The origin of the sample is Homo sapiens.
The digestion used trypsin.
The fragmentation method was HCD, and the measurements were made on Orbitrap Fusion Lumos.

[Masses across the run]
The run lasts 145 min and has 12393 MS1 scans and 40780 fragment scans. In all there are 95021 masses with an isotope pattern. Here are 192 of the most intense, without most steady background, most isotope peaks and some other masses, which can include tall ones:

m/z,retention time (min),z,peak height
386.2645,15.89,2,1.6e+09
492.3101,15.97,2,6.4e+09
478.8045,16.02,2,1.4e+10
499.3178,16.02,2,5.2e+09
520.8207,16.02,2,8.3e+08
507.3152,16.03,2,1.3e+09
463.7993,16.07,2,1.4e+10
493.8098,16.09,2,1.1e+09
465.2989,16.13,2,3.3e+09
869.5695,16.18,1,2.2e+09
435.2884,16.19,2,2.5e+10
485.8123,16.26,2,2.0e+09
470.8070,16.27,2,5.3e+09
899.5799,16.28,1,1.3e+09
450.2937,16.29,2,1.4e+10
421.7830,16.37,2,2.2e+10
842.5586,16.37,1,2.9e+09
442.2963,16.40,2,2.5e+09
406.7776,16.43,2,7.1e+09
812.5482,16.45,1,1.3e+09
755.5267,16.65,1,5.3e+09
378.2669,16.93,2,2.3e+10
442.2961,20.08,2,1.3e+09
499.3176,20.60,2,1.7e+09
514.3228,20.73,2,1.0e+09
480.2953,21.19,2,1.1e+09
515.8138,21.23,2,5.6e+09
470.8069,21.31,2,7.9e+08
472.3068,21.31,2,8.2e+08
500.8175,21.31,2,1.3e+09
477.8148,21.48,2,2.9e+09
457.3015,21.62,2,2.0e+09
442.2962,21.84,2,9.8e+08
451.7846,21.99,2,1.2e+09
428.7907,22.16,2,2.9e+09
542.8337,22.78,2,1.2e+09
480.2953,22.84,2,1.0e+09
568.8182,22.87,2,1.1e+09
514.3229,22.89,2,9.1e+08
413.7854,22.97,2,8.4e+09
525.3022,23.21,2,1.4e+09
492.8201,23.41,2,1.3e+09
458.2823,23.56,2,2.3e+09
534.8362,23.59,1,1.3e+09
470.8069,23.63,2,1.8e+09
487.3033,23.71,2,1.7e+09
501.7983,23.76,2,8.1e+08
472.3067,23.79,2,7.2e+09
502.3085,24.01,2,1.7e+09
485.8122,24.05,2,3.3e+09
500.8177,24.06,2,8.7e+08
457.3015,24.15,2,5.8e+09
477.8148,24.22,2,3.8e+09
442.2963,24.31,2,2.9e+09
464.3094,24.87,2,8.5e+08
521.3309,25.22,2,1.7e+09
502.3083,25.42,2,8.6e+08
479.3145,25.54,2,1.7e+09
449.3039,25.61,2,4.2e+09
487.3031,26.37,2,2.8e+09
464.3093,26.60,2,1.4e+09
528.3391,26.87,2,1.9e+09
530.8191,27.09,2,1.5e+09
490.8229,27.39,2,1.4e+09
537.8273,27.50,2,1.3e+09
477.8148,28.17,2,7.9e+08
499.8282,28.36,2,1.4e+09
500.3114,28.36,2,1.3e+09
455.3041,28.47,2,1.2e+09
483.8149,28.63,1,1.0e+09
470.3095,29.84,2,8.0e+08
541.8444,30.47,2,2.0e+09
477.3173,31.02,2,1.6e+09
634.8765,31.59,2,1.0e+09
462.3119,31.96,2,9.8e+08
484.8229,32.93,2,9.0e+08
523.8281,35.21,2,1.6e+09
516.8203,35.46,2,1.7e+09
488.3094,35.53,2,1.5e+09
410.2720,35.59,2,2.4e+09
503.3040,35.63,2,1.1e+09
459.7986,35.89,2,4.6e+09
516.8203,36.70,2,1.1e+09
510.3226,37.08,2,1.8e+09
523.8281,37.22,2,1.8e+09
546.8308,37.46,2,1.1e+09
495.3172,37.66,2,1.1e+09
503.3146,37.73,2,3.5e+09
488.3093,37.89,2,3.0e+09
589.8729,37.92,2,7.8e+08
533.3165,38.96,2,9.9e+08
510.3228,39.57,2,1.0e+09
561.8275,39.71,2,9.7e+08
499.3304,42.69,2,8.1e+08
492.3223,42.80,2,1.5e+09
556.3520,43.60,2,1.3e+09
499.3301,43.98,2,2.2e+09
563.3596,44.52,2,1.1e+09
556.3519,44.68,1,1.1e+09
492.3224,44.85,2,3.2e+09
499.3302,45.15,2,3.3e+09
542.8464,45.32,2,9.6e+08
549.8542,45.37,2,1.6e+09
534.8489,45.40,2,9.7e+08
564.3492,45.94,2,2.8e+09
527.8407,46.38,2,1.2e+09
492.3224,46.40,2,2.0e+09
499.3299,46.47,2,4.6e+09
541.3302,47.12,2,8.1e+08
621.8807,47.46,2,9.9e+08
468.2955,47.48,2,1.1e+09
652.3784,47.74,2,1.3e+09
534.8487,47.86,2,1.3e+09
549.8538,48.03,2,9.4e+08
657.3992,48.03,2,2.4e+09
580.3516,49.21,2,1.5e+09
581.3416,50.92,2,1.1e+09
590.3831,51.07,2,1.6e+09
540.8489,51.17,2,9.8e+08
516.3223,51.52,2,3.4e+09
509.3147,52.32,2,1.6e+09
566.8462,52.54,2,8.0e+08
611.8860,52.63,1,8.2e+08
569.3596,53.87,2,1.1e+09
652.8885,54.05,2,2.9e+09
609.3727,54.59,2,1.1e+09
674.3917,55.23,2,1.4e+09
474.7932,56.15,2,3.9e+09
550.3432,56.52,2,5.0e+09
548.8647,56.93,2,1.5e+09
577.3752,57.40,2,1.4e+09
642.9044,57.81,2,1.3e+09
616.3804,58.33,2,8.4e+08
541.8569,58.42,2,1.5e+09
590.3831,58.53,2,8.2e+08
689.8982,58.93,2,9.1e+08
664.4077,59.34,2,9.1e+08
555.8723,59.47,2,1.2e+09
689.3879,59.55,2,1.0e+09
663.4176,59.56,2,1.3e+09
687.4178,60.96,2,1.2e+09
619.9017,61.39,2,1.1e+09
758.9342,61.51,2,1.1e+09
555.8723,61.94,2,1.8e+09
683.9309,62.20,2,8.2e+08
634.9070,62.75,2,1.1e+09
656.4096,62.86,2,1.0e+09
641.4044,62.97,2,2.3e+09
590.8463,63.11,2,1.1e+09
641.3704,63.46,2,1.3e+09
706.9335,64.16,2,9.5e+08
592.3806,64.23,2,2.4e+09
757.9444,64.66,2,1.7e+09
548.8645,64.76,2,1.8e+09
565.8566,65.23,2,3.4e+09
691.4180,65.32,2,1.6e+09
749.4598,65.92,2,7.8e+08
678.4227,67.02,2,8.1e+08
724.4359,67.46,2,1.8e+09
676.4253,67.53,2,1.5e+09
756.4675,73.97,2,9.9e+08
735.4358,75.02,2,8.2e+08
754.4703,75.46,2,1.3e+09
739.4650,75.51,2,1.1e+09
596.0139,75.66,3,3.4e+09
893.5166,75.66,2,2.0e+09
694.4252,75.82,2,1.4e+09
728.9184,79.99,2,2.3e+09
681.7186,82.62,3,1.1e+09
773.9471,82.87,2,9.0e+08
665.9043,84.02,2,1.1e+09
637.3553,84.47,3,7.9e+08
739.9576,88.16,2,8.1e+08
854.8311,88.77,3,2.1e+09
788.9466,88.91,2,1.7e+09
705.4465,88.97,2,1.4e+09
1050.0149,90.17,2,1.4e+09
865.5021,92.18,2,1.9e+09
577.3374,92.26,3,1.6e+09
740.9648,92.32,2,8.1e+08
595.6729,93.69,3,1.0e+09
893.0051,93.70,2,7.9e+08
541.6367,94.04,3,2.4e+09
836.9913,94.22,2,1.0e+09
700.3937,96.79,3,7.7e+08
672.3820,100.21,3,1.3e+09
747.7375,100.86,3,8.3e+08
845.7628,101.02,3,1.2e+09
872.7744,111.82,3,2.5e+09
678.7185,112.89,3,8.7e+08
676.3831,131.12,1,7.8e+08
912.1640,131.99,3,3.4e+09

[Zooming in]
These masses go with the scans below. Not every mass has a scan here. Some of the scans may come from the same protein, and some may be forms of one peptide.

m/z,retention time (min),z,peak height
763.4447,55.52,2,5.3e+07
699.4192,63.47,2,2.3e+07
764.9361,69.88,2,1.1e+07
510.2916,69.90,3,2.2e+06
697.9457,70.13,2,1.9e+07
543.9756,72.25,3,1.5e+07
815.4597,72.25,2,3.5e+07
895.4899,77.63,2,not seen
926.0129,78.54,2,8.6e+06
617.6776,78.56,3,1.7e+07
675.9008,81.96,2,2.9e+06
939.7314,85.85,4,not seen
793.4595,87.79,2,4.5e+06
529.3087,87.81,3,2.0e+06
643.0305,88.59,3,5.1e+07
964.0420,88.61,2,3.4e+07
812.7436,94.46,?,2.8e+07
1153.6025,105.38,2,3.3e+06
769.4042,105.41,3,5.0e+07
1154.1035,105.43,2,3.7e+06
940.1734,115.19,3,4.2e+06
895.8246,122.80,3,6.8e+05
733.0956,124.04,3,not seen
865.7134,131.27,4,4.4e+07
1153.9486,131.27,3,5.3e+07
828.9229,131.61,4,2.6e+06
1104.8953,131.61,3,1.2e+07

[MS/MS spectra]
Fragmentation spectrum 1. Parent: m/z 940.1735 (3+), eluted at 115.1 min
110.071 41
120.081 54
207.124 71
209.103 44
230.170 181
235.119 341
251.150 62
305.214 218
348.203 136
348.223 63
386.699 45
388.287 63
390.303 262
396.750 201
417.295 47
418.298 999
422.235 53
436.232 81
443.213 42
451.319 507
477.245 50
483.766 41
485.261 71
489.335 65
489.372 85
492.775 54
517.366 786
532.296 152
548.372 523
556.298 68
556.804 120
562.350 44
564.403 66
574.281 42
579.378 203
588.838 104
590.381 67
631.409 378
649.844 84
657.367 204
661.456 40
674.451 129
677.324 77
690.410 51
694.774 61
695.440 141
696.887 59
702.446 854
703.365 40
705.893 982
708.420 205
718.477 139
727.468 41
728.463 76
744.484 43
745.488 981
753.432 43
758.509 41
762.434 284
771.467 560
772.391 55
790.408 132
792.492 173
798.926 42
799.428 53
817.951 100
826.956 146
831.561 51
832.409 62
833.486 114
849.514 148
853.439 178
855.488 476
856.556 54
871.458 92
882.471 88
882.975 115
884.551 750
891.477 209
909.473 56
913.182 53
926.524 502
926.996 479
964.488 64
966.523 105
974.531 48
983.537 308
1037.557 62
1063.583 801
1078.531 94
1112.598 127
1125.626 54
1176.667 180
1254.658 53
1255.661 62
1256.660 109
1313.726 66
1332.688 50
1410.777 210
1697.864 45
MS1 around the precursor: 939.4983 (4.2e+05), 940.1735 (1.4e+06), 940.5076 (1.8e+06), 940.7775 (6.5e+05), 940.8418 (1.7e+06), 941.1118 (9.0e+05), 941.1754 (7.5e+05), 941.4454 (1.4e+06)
Likeliest peptide: (+304.21)-HTDNVIQWLNAM(+15.99)DEIGLPK(+304.21) [90%]
From: Ras GTPase-activating-like protein IQGAP1 (IQGAP1, P46940)
Fragment matches:
110.071 imm. H
305.214 intact tag
386.699 b_4^2
436.232 b_5^2
451.319 y_1
483.766 b_6-H2O^2
492.775 b_6^2
548.372 y_2
556.804 b_7^2
649.844 b_8^2
661.456 y_3
718.477 y_4
772.391 b_4
790.408 b_11-NH3^2
798.926 b_11^2
799.428 b_11^2 M+1
831.561 y_5
871.458 b_5
909.473 y_13-NH3^2
966.523 b_6-H2O
974.531 y_14^2
1112.598 b_7

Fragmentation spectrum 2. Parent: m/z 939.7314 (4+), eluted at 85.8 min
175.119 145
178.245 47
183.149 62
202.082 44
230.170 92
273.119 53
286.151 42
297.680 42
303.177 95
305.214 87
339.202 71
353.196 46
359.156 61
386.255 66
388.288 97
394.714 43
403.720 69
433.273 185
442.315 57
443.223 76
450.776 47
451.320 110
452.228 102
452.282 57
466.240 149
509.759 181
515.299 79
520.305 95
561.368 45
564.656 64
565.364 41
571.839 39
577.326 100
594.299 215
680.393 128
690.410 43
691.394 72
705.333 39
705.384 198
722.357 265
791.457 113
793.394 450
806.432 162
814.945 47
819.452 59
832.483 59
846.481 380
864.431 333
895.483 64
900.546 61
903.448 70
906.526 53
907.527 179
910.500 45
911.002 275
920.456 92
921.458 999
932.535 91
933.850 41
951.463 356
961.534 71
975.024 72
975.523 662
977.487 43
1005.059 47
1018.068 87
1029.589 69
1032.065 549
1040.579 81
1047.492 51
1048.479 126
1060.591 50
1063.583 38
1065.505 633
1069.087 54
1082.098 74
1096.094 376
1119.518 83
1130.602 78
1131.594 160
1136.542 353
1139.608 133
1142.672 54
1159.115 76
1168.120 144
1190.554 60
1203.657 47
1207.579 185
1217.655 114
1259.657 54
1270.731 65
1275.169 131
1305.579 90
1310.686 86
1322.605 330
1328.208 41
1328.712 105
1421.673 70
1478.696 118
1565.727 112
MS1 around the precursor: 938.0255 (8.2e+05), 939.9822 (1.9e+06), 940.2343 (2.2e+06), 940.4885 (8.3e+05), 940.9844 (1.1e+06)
Likeliest peptide: (+304.21)-QSGQTDPLQK(+304.21)EELQSGVDAANSAAQQYQR [99%]
From: Ras GTPase-activating-like protein IQGAP1 (IQGAP1, P46940)
Fragment matches:
175.119 y_1
202.082 internal NS
273.119 internal SGQ
286.151 y_2-NH3
303.177 y_2
305.214 intact tag
339.202 internal PLQ
359.156 internal SGVD
433.273 b_1
466.240 y_3
520.305 b_2
561.368 internal QK(+304.21)
577.326 b_3
594.299 y_4
690.410 internal QK(+304.21)E
691.394 internal K(+304.21)EE
705.333 y_5-NH3
705.384 b_4
722.357 y_5
793.394 y_6
806.432 b_5
819.452 internal QK(+304.21)EE
846.481 b_10^2
864.431 y_7
900.546 internal PLQK(+304.21)E
903.448 b_6-H2O
911.002 b_11^2
921.458 b_6
951.463 y_8
975.523 b_12^2
1029.589 internal PLQK(+304.21)EE
1032.065 b_13^2
1047.492 y_9-H2O
1048.479 y_9-NH3
1065.505 y_9
1096.094 b_14^2
1119.518 y_10-NH3
1130.602 b_15-H2O^2
1131.594 b_8
1136.542 y_10
1139.608 b_15^2
1159.115 b_16-H2O^2
1168.120 b_16^2
1190.554 y_11-NH3
1207.579 y_11
1217.655 b_17^2
1259.657 b_9
1275.169 b_18^2
1305.579 y_12-NH3
1310.686 b_19^2
1322.605 y_12
1421.673 y_13
1478.696 y_14
1565.727 y_15

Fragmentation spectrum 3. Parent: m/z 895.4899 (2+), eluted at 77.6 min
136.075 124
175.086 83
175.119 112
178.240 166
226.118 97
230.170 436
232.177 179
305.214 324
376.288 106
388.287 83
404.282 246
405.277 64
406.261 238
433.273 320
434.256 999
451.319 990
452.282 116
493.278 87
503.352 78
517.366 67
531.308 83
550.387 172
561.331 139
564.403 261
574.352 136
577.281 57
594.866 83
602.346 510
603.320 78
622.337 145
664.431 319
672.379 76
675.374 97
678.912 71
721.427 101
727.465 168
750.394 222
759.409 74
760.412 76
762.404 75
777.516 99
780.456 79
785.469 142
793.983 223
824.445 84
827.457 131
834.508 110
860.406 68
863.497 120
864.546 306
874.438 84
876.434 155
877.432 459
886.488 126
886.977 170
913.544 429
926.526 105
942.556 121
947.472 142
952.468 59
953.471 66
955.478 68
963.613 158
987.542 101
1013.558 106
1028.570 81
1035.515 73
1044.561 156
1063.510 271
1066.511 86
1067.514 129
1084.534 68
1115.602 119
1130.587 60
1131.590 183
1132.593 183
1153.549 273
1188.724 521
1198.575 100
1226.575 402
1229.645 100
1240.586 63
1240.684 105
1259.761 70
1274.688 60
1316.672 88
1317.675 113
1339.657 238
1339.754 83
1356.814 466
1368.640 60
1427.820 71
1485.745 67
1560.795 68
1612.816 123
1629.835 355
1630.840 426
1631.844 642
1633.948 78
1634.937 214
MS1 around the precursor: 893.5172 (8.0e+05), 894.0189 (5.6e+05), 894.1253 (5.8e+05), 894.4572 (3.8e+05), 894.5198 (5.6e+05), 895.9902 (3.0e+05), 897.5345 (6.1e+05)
Likeliest peptide: (+304.21)-QQNSDWYLK(+304.21) [99%]
From: Ras GTPase-activating-like protein IQGAP1 (IQGAP1, P46940)
Fragment matches:
136.075 imm. Y
305.214 intact tag
405.277 a_1
433.273 b_1
451.319 y_1
561.331 b_2
564.403 y_2
675.374 b_3
727.465 y_3
762.404 b_4
860.406 b_5-NH3
877.432 b_5
886.488 parent-H2O^2
886.977 parent-NH3^2
913.544 y_4
1028.570 y_5
1035.515 a_6
1063.510 b_6
1115.602 y_6
1198.575 a_7
1226.575 b_7
1229.645 y_7
1339.657 b_8

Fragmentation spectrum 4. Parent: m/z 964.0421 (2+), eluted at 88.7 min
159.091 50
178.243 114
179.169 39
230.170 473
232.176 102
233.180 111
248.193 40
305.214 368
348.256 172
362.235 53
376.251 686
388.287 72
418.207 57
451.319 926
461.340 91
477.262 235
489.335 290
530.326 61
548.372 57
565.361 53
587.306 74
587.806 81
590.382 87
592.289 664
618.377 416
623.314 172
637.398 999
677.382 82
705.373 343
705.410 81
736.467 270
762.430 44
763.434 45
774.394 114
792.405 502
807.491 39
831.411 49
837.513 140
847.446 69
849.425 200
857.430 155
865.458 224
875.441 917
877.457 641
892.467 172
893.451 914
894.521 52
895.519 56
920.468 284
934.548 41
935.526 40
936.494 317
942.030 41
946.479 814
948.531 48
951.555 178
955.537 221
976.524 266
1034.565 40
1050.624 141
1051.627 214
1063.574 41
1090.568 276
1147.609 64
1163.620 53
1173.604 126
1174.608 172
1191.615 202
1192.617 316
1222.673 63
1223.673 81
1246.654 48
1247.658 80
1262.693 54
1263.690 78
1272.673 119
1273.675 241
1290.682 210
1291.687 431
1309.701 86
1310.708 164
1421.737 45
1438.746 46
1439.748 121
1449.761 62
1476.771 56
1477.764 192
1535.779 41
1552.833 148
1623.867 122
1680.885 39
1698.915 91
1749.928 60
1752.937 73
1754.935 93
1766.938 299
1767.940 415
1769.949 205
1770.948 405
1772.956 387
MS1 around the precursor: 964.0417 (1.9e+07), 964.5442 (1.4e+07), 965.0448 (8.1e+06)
Likeliest peptide: (+304.21)-ALESGDVNTVWK(+304.21) [99%]
From: Ras GTPase-activating-like protein IQGAP1 (IQGAP1, P46940)
Fragment matches:
159.091 imm. W
305.214 intact tag
348.256 a_1
376.251 b_1
451.319 y_1
461.340 a_2
489.335 b_2
590.382 a_3
618.377 b_3
637.398 y_2
705.410 b_4
736.467 y_3
762.430 b_5
837.513 y_4
877.457 b_6
948.531 a_7
951.555 y_5
976.524 b_7
1050.624 y_6
1090.568 b_8
1163.620 a_9
1173.604 b_9-H2O
1174.608 b_9-H2O M+1
1191.615 b_9
1222.673 y_8
1223.673 y_8 M+1
1262.693 a_10
1263.690 a_10 M+1
1272.673 b_10-H2O
1290.682 b_10
1291.687 y_9-H2O
1309.701 y_9
1438.746 y_10
1476.771 b_11

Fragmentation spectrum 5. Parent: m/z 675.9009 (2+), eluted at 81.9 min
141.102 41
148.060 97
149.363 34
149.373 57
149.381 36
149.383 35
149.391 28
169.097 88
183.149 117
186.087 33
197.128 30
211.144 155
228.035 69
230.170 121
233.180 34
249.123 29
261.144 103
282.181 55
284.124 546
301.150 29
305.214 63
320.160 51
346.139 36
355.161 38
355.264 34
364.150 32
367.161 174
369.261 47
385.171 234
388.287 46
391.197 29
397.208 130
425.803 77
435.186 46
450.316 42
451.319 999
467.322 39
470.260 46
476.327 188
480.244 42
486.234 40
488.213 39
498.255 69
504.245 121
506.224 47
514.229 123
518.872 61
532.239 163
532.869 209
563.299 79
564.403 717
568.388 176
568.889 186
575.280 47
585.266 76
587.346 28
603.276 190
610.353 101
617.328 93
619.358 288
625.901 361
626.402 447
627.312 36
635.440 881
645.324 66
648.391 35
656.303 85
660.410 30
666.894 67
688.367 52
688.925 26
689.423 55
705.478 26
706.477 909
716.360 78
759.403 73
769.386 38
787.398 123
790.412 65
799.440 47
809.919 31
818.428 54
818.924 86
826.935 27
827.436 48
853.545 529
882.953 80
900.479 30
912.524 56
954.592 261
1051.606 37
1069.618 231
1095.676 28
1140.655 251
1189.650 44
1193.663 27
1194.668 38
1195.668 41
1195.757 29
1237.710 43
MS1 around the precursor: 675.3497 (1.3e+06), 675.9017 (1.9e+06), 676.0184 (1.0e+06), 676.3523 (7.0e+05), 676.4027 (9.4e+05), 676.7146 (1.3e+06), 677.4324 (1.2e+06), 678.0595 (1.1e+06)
Likeliest peptide: IPADTFAALK(+304.21) [99%]
From: Ras GTPase-activating-like protein IQGAP1 (IQGAP1, P46940)
Fragment matches:
141.102 internal PA-CO
169.097 internal PA
183.149 a_2
211.144 b_2
249.123 internal TF
282.181 b_3
284.124 internal PAD
305.214 intact tag
320.160 internal TFA
346.139 internal DTF-H2O
364.150 internal DTF
385.171 internal PADT
391.197 internal TFAA
397.208 b_4
435.186 internal ADTF
451.319 y_1
470.260 a_5
480.244 b_5-H2O
498.255 b_5
532.239 internal PADTF
564.403 y_2
603.276 internal PADTFA
610.353 y_9-H2O^2
617.328 a_6
619.358 y_9^2
627.312 b_6-H2O
635.440 y_3
645.324 b_6
666.894 parent-H2O^2
688.367 a_7
706.477 y_4
716.360 b_7
759.403 a_8
769.386 b_8-H2O
787.398 b_8
853.545 y_5
900.479 b_9
954.592 y_6
1051.606 y_7-H2O
1069.618 y_7
1140.655 y_8
1237.710 y_9

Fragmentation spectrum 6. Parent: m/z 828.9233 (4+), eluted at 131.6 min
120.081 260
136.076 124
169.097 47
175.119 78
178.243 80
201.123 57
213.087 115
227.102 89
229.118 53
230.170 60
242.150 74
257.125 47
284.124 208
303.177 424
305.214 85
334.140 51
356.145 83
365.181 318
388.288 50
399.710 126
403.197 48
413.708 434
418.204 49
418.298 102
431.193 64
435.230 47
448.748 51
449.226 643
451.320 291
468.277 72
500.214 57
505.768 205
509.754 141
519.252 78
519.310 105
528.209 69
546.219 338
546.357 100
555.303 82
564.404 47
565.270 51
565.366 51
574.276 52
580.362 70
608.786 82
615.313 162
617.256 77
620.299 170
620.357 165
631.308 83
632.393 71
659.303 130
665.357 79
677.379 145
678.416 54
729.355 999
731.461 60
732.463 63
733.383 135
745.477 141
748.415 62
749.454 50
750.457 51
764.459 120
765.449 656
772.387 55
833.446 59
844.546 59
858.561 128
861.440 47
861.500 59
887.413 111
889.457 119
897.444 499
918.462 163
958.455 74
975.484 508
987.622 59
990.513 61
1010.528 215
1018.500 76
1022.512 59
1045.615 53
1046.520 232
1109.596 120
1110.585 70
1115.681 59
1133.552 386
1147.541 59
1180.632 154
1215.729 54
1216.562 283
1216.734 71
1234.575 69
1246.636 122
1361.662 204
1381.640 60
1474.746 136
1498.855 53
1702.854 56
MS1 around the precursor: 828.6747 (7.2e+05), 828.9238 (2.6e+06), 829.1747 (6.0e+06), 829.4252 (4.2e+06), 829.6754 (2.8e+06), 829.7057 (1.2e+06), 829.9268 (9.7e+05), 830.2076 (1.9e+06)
Likeliest peptide: (+304.21)-YM(+15.99)NPAIVAPDAFDIIDLSAGGQLTTDQR [99%]
From: Ras GTPase-activating-like protein IQGAP1 (IQGAP1, P46940)
Fragment matches:
120.081 imm. F
136.076 imm. Y
169.097 internal PA
175.119 y_1
201.123 internal LS
213.087 internal PD
229.118 internal DI
242.150 internal QL
284.124 internal APD
303.177 y_2
305.214 intact tag
334.140 internal DAF
418.204 y_3
431.193 internal PDAF
468.277 b_1
519.252 y_4
546.219 internal PDAFD
615.313 b_2
620.299 y_5
659.303 internal PDAFDI
665.357 b_3-CH4SO
729.355 b_3
733.383 y_6
833.446 b_5-CH4SO
861.440 y_7
897.444 b_5
918.462 y_8
958.455 y_9-NH3
975.484 y_9
1010.528 b_6
1018.500 y_19^2
1046.520 y_10
1109.596 b_7
1133.552 y_11
1180.632 b_8
1246.636 y_12
1361.662 y_13
1474.746 y_14
1702.854 y_16

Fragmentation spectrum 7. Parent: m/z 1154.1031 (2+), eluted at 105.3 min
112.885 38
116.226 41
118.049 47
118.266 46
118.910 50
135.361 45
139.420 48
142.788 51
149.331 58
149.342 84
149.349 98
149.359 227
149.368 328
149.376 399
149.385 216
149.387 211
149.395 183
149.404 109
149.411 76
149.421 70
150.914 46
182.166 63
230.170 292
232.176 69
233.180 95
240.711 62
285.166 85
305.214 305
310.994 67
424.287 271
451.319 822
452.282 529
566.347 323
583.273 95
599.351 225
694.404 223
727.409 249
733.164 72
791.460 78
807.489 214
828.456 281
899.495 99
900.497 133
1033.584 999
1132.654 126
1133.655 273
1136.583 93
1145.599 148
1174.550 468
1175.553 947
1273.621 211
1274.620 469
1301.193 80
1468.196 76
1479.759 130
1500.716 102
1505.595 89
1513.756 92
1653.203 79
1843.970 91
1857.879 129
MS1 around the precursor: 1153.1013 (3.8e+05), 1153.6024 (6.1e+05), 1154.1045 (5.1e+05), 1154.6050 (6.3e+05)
Likeliest peptide: (+304.21)-FFQTAC(+57.02)DVPELQDK(+304.21) at M+1 [99%]
From: Ras GTPase-activating-like protein IQGAP1 (IQGAP1, P46940)
Fragment matches:
305.214 intact tag
424.287 a_1
451.319 y_1
452.282 b_1
566.347 y_2
583.273 internal PELQD
599.351 b_2
694.404 y_3
727.409 b_3
807.489 y_4
828.456 b_4
899.495 b_5
900.497 b_5 M+1
1033.584 y_6
1132.654 y_7
1133.655 y_7 M+1
1174.550 b_7
1175.553 b_7 M+1
1273.621 b_8
1274.620 b_8 M+1

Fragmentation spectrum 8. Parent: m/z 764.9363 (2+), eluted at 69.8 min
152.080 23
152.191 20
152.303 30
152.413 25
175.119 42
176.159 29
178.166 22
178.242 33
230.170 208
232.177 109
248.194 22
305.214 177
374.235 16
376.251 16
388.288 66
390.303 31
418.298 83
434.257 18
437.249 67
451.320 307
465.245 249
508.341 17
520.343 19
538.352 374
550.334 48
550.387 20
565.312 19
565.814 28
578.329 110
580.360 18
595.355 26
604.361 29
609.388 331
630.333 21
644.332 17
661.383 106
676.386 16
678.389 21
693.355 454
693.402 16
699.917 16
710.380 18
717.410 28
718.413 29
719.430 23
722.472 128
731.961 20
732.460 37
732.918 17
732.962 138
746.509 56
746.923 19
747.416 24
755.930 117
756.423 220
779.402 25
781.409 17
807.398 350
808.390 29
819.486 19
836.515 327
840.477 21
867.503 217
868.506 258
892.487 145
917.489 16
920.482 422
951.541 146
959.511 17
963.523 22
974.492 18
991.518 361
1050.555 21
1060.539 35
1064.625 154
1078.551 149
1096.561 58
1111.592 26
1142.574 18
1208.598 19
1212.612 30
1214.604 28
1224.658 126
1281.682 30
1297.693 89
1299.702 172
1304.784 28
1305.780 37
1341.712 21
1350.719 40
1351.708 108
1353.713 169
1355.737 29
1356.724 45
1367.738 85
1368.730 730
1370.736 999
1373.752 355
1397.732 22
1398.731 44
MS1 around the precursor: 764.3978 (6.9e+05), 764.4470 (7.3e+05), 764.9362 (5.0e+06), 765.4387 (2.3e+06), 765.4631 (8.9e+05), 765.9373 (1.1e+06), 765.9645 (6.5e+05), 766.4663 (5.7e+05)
Likeliest peptide: (+304.21)-C(+57.02)LDNLASK(+304.21) [99%]
From: Ras GTPase-activating-like protein IQGAP1 (IQGAP1, P46940)
Fragment matches:
305.214 intact tag
437.249 a_1
451.320 y_1
465.245 b_1
520.343 y_2-H2O
538.352 y_2
550.334 a_2
578.329 b_2
609.388 y_3
693.355 b_3
722.472 y_4
755.930 parent-H2O^2
756.423 parent-NH3^2
779.402 a_4
807.398 b_4
819.486 y_5-NH3
836.515 y_5
892.487 a_5
920.482 b_5
951.541 y_6
963.523 a_6
974.492 b_6-NH3
991.518 b_6
1050.555 a_7
1060.539 b_7-H2O
1064.625 y_7
1078.551 b_7

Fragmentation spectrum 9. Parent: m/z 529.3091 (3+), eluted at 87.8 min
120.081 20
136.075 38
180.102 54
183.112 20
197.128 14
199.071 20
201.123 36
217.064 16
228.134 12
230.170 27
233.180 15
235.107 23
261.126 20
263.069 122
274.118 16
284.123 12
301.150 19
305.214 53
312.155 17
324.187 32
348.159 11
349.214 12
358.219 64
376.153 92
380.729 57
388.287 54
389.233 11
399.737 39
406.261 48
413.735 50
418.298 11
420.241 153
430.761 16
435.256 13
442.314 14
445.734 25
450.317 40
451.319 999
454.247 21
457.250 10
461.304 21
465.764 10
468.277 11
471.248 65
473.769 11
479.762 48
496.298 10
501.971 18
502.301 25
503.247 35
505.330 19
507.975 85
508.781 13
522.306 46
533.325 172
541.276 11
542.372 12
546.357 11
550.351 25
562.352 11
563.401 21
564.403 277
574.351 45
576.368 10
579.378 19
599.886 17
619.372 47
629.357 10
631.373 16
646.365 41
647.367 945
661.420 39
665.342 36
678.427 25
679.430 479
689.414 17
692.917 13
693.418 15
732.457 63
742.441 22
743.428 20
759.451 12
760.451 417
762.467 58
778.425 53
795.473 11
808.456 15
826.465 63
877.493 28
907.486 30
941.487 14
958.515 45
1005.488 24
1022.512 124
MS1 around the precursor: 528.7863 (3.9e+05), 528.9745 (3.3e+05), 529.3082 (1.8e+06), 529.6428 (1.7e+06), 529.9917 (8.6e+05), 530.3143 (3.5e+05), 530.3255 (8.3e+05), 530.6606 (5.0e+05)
Likeliest peptide: (+304.21)-DLNLM(+15.99)DIK(+304.21) [95%]
From: Ras GTPase-activating-like protein IQGAP1 (IQGAP1, P46940) (or a close relative)
Fragment matches:
228.134 internal LN
261.126 internal LM(+15.99)
263.069 internal M(+15.99)D
305.214 intact tag
376.153 internal LM(+15.99)D
413.735 y_4^2
420.241 b_1
451.319 y_1
505.330 a_2
507.975 parent-CH4SO^3
533.325 b_2
564.403 y_2
619.372 a_3
629.357 b_3-H2O
647.367 b_3
661.420 y_3-H2O
679.430 y_3
732.457 a_4
742.441 b_4-H2O
743.428 b_4-NH3
760.451 b_4
762.467 y_4-CH4SO
808.456 y_4-H2O
826.465 y_4
907.486 b_5
958.515 b_6-CH4SO
1005.488 b_6-NH3
1022.512 b_6

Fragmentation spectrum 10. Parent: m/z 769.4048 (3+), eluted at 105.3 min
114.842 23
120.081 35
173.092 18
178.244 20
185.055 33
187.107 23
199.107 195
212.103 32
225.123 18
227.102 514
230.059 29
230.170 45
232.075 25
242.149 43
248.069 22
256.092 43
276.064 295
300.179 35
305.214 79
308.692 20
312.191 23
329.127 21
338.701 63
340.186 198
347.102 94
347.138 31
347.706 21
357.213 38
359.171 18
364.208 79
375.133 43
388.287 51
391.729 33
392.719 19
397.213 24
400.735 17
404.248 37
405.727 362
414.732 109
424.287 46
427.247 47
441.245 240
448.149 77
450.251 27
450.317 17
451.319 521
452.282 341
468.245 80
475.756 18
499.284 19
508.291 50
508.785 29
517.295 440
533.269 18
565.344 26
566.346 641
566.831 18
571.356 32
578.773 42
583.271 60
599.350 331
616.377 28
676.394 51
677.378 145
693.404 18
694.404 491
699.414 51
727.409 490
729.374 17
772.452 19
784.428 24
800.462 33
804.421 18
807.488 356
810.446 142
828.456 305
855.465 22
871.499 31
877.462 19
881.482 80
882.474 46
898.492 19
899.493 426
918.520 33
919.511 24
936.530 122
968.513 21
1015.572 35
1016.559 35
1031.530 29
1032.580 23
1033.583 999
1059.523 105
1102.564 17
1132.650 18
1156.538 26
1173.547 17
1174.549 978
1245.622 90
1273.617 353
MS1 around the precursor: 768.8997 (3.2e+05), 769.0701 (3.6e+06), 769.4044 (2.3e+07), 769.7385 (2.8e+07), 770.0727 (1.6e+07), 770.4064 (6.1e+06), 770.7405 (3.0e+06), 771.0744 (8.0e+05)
Likeliest peptide: (+304.21)-FFQTAC(+57.02)DVPELQDK(+304.21) [99%]
From: Ras GTPase-activating-like protein IQGAP1 (IQGAP1, P46940)
Fragment matches:
120.081 imm. F
173.092 internal TA
199.107 internal PE-CO
227.102 internal PE
232.075 internal AC(+57.02)
242.149 internal LQ
248.069 internal C(+57.02)D-CO
276.064 internal C(+57.02)D
305.214 intact tag
338.701 y_3-H2O^2
340.186 internal PEL
347.102 internal AC(+57.02)D
347.706 y_3^2
375.133 internal C(+57.02)DV
404.248 y_4^2
424.287 a_1
448.149 internal TAC(+57.02)D
451.319 y_1
452.282 b_1
468.245 internal PELQ
508.291 y_6-H2O^2
508.785 y_6-NH3^2
517.295 y_6^2
566.346 y_2
566.831 y_7^2
571.356 a_2
583.271 internal PELQD
599.350 b_2
676.394 y_3-H2O
677.378 y_3-NH3
694.404 y_3
699.414 a_3
727.409 b_3
800.462 a_4
807.488 y_4
810.446 b_4-H2O
828.456 b_4
871.499 a_5
881.482 b_5-H2O
882.474 b_5-NH3
899.493 b_5
918.520 y_5-H2O
919.511 y_5-NH3
936.530 y_5
1015.572 y_6-H2O
1016.559 y_6-NH3
1031.530 a_6
1033.583 y_6
1059.523 b_6
1132.650 y_7
1156.538 b_7-H2O
1174.549 b_7
1245.622 a_8
1273.617 b_8

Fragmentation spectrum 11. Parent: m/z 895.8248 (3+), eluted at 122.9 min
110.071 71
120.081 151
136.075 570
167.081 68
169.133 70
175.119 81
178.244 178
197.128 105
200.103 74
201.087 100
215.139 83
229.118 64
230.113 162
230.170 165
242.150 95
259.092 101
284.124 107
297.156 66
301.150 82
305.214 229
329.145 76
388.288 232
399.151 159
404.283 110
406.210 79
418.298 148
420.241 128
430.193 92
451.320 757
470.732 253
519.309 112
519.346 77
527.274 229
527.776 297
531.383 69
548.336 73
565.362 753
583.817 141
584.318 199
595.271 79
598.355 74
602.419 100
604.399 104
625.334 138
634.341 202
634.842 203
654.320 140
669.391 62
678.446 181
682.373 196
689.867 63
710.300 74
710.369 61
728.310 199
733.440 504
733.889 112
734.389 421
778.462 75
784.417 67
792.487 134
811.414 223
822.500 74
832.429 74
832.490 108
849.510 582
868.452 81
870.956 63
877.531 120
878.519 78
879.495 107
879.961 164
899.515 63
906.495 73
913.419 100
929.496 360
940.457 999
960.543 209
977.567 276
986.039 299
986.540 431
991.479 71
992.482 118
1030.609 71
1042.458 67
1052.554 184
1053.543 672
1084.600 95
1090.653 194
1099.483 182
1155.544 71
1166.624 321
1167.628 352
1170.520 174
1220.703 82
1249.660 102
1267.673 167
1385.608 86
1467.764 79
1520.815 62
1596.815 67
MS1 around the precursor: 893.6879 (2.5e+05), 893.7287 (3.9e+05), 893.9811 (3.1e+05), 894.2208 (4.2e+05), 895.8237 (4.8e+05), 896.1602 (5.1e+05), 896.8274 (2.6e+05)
Likeliest peptide: (+304.21)-DVYEELLTQAEIQGNINK(+304.21) [99%]
From: Ras GTPase-activating-like protein IQGAP1 (IQGAP1, P46940)
Fragment matches:
136.075 imm. Y
301.150 internal TQA
305.214 intact tag
329.145 internal QAE
420.241 b_1
430.193 internal TQAE
451.320 y_1
519.309 b_2
548.336 y_2-NH3
565.362 y_2
678.446 y_3
682.373 b_3
792.487 y_4
811.414 b_4
832.490 y_5-NH3
849.510 y_5
940.457 b_5
960.543 y_6-NH3
977.567 y_6
1053.543 b_6
1090.653 y_7
1166.624 b_7
1167.628 b_7 M+1
1249.660 b_8-H2O
1267.673 b_8

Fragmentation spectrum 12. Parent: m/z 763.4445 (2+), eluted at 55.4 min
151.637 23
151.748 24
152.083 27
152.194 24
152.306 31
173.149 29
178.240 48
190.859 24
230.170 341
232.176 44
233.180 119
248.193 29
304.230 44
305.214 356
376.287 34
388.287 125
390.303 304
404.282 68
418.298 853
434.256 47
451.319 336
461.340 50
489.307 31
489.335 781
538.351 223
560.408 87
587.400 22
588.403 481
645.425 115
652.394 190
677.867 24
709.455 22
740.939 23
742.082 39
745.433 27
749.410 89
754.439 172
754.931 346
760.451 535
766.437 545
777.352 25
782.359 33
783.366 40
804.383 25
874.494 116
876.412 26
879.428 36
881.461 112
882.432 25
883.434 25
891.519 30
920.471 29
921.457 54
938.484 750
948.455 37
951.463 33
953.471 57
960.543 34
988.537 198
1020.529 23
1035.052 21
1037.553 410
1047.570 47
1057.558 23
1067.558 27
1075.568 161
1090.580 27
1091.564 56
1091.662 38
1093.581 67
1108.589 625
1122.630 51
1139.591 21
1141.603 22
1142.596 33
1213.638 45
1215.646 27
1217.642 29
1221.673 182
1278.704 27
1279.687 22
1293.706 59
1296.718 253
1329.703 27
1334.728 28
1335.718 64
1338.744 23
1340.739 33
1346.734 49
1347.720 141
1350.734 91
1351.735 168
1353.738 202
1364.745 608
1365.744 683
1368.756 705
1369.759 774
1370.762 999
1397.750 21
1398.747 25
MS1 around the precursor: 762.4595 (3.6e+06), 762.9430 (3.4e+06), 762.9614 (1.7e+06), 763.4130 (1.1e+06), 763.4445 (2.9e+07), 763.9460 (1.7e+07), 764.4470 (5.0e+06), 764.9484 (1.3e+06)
Likeliest peptide: (+304.21)-LAVGDNNSK(+304.21) [99%]
From: Ras GTPase-activating-like protein IQGAP1 (IQGAP1, P46940)
Fragment matches:
305.214 intact tag
390.303 a_1
418.298 b_1
451.319 y_1
461.340 a_2
489.335 b_2
538.351 y_2
560.408 a_3
588.403 b_3
645.425 b_4
652.394 y_3
749.410 y_4-NH3
754.439 parent-H2O^2
754.931 parent-NH3^2
760.451 b_5
766.437 y_4
874.494 b_6
881.461 y_5
920.471 y_6-H2O
921.457 y_6-NH3
938.484 y_6
960.543 a_7
988.537 b_7
1020.529 y_7-NH3
1037.553 y_7
1047.570 a_8
1057.558 b_8-H2O
1075.568 b_8
1090.580 y_8-H2O
1091.564 y_8-NH3
1108.589 y_8

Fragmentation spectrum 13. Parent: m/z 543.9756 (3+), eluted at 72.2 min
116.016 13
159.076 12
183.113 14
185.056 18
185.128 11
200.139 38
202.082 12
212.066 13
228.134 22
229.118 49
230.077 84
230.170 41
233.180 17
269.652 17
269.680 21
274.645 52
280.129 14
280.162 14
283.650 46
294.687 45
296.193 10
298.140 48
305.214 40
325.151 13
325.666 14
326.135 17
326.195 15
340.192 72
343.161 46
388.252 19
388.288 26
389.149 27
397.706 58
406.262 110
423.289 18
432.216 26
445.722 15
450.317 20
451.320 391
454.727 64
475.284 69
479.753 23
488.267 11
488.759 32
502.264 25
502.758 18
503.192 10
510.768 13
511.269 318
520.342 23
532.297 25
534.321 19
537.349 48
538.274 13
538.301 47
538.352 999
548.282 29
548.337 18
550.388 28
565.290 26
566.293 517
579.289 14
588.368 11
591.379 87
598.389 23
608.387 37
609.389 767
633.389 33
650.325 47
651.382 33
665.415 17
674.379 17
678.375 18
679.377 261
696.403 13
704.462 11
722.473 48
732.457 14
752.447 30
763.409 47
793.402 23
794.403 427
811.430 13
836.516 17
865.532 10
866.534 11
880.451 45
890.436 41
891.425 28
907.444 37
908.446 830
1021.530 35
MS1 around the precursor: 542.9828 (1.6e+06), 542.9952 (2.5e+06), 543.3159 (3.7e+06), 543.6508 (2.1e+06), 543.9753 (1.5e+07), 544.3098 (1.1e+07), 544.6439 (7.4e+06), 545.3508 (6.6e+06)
Relative to scan 8, the neutral mass is about 101.05 Da heavier. Recurring here: that scan's y_1, y_2, y_3, y_4 and y_5. Shifted by that mass: scan 8's b_1 to 566.293 (b_2 here), b_2 to 679.377 (b_3 here), b_3 to 794.403 (b_4 here), b_4 to 908.446 (b_5 here), b_5 to 1021.530 (b_6 here).
Likeliest peptide: (+304.21)-TC(+57.02)LDNLASK(+304.21) [99%]
From: Ras GTPase-activating-like protein IQGAP1 (IQGAP1, P46940)
Fragment matches:
159.076 internal AS
185.128 internal LA
200.139 internal NL-CO
202.082 internal DN-CO
228.134 internal NL
229.118 internal LD
230.077 internal DN
269.680 y_2^2
296.193 y_3-H2O^2
305.214 intact tag
343.161 internal LDN
389.149 internal C(+57.02)LD
406.262 b_1
451.320 y_1
503.192 internal C(+57.02)LDN
520.342 y_2-H2O
538.301 parent-NH3^3
538.352 y_2
548.282 b_2-H2O
566.293 b_2
591.379 y_3-H2O
609.389 y_3
651.382 a_3
679.377 b_3
704.462 y_4-H2O
722.473 y_4
794.403 b_4
836.516 y_5
880.451 a_5
890.436 b_5-H2O
891.425 b_5-NH3
908.446 b_5
1021.530 b_6

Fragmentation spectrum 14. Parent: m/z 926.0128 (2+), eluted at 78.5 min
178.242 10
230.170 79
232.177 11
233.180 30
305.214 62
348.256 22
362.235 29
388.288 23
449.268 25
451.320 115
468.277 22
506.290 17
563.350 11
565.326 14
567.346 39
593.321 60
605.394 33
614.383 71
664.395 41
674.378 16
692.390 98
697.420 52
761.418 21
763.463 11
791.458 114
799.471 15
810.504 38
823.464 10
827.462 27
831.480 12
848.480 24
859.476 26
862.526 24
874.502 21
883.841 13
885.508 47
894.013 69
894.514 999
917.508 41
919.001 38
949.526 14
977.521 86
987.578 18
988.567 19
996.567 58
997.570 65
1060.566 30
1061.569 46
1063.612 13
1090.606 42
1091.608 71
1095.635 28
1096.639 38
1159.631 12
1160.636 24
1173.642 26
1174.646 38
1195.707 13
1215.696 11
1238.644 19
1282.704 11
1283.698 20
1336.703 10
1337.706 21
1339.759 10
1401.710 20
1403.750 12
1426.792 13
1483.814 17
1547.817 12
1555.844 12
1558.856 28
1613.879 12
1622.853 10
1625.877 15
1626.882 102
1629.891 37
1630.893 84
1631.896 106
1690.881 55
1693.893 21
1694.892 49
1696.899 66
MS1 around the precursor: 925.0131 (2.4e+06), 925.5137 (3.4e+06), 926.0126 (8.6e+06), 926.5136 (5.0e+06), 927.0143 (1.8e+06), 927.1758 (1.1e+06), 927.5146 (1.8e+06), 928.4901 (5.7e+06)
Likeliest peptide: (+304.21)-GSGSVVGELM(+15.99)YK(+304.21) [99%]
From: Electrogenic aspartate/glutamate antiporter SLC25A12, mitochondrial (SLC25A12, O75746)
Fragment matches:
305.214 intact tag
362.235 b_1
449.268 b_2
451.320 y_1
506.290 b_3
565.326 a_4
593.321 b_4
614.383 y_2
664.395 a_5
674.378 b_5-H2O
692.390 b_5
697.420 y_3-CH4SO
761.418 y_3
763.463 a_6
791.458 b_6
810.504 y_4-CH4SO
848.480 b_7
874.502 y_4
894.013 parent-CH4SO^2
949.526 a_8
977.521 b_8
996.567 y_6-CH4SO
997.570 y_6-CH4SO M+1
1060.566 y_6
1090.606 b_9
1095.635 y_7-CH4SO
1096.639 y_7-CH4SO M+1
1159.631 y_7
1173.642 b_10-CH4SO
1174.646 b_10-CH4SO M+1
1336.703 b_11-CH4SO

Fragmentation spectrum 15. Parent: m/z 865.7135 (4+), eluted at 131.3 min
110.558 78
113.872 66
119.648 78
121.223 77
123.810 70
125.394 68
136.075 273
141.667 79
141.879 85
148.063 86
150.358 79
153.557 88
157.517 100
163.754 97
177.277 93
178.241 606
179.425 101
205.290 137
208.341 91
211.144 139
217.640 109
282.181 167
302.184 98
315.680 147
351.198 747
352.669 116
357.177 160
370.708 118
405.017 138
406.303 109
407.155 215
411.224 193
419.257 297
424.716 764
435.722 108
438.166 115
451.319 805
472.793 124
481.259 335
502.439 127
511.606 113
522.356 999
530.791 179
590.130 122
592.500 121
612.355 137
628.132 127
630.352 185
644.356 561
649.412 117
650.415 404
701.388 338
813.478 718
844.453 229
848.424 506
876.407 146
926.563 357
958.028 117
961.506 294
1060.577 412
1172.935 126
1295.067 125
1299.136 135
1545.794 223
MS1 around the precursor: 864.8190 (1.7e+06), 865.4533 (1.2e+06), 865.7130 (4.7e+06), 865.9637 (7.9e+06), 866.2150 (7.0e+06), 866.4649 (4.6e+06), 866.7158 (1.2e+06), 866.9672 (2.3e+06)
Likeliest peptide: (+304.21)-NPNAM(+15.99)LVNLEEPLASTYQDILYQAK(+304.21) [99%]
From: Ras GTPase-activating-like protein IQGAP1 (IQGAP1, P46940)
Fragment matches:
136.075 imm. Y
211.144 internal PL
282.181 internal PLA
357.177 internal NLE
407.155 internal YQD
411.224 internal EPLA
419.257 b_1
451.319 y_1
522.356 y_2
630.352 b_3
650.415 y_3
701.388 b_4
813.478 y_4
844.453 y_12-NH3^2
848.424 b_5
926.563 y_5
958.028 y_14^2
961.506 b_6
1060.577 b_7
1545.794 b_11

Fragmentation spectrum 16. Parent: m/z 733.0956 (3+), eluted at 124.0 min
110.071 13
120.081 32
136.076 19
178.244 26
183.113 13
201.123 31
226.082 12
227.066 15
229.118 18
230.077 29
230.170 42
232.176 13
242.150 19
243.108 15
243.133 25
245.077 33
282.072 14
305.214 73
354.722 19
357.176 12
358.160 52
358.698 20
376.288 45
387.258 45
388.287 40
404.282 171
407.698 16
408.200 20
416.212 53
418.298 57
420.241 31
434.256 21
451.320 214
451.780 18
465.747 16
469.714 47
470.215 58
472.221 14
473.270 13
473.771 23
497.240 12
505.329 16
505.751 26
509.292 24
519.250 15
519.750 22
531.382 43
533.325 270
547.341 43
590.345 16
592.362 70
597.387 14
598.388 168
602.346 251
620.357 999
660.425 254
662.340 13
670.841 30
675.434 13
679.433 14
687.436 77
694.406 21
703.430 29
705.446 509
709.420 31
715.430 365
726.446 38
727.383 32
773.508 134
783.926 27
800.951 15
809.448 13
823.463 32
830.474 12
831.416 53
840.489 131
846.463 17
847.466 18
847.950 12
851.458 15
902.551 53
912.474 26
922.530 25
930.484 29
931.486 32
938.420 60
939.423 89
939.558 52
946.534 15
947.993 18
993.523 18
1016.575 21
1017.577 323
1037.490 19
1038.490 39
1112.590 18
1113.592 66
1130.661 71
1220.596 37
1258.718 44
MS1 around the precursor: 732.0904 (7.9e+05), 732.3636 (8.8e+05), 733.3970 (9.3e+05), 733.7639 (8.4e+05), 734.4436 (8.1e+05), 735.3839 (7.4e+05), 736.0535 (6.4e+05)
Likeliest peptide: (+304.21)-LLEIEDLQVNQFK(+304.21) [99%]
From: Ras GTPase-activating-like protein IQGAP1 (IQGAP1, P46940)
Fragment matches:
120.081 imm. F
305.214 intact tag
357.176 internal DLQ
358.160 internal IED
418.298 b_1
451.320 y_1
531.382 b_2
598.388 y_2
660.425 b_3
709.420 y_3-NH3
726.446 y_3
773.508 b_4
823.463 y_4-NH3
840.489 y_4
902.551 b_5
922.530 y_5-NH3
939.558 y_5
1017.577 b_6
1130.661 b_7
1258.718 b_8

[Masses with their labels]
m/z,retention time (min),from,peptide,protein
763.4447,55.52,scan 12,(+304.21)-LAVGDNNSK(+304.21),IQGAP1
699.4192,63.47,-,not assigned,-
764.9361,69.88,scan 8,(+304.21)-C(+57.02)LDNLASK(+304.21),IQGAP1
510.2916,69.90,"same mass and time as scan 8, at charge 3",(+304.21)-C(+57.02)LDNLASK(+304.21),IQGAP1
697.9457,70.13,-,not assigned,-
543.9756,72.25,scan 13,(+304.21)-TC(+57.02)LDNLASK(+304.21),IQGAP1
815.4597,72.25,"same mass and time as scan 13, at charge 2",(+304.21)-TC(+57.02)LDNLASK(+304.21),IQGAP1
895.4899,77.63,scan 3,(+304.21)-QQNSDWYLK(+304.21),IQGAP1
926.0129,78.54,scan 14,(+304.21)-GSGSVVGELM(+15.99)YK(+304.21),SLC25A12
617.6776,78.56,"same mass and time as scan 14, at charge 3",(+304.21)-GSGSVVGELM(+15.99)YK(+304.21),SLC25A12
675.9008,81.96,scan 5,IPADTFAALK(+304.21),IQGAP1
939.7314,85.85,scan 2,(+304.21)-QSGQTDPLQK(+304.21)EELQSGVDAANSAAQQYQR,IQGAP1
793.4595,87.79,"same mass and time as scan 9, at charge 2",(+304.21)-DLNLM(+15.99)DIK(+304.21),IQGAP1 (or a close relative)
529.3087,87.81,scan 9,(+304.21)-DLNLM(+15.99)DIK(+304.21),IQGAP1 (or a close relative)
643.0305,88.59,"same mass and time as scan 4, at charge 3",(+304.21)-ALESGDVNTVWK(+304.21),IQGAP1
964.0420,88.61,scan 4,(+304.21)-ALESGDVNTVWK(+304.21),IQGAP1
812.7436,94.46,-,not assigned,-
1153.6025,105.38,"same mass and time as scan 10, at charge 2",(+304.21)-FFQTAC(+57.02)DVPELQDK(+304.21),IQGAP1
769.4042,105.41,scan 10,(+304.21)-FFQTAC(+57.02)DVPELQDK(+304.21),IQGAP1
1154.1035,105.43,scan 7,(+304.21)-FFQTAC(+57.02)DVPELQDK(+304.21) at M+1,IQGAP1
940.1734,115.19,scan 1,(+304.21)-HTDNVIQWLNAM(+15.99)DEIGLPK(+304.21),IQGAP1
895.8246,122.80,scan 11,(+304.21)-DVYEELLTQAEIQGNINK(+304.21),IQGAP1
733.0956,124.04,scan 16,(+304.21)-LLEIEDLQVNQFK(+304.21),IQGAP1
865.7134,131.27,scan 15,(+304.21)-NPNAM(+15.99)LVNLEEPLASTYQDILYQAK(+304.21),IQGAP1
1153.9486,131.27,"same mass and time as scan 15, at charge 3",(+304.21)-NPNAM(+15.99)LVNLEEPLASTYQDILYQAK(+304.21),IQGAP1
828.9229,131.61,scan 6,(+304.21)-YM(+15.99)NPAIVAPDAFDIIDLSAGGQLTTDQR,IQGAP1
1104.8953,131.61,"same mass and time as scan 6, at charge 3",(+304.21)-YM(+15.99)NPAIVAPDAFDIIDLSAGGQLTTDQR,IQGAP1

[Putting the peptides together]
- Scans 1, 2, 3, 4, 5, 6, 7, 8, 9, 10, 11, 12, 13, 15 and 16: 14 peptides of Ras GTPase-activating-like protein IQGAP1 (IQGAP1, P46940). These scans cover residues 112-130, 232-266, 285-302, 340-348, 359-387, 466-477, 676-684, 909-916, 1195-1222, 1265-1278, 1533-1541 and 1574-1586 of its 1657 residues. 1 of the peptides could also come from a close relative.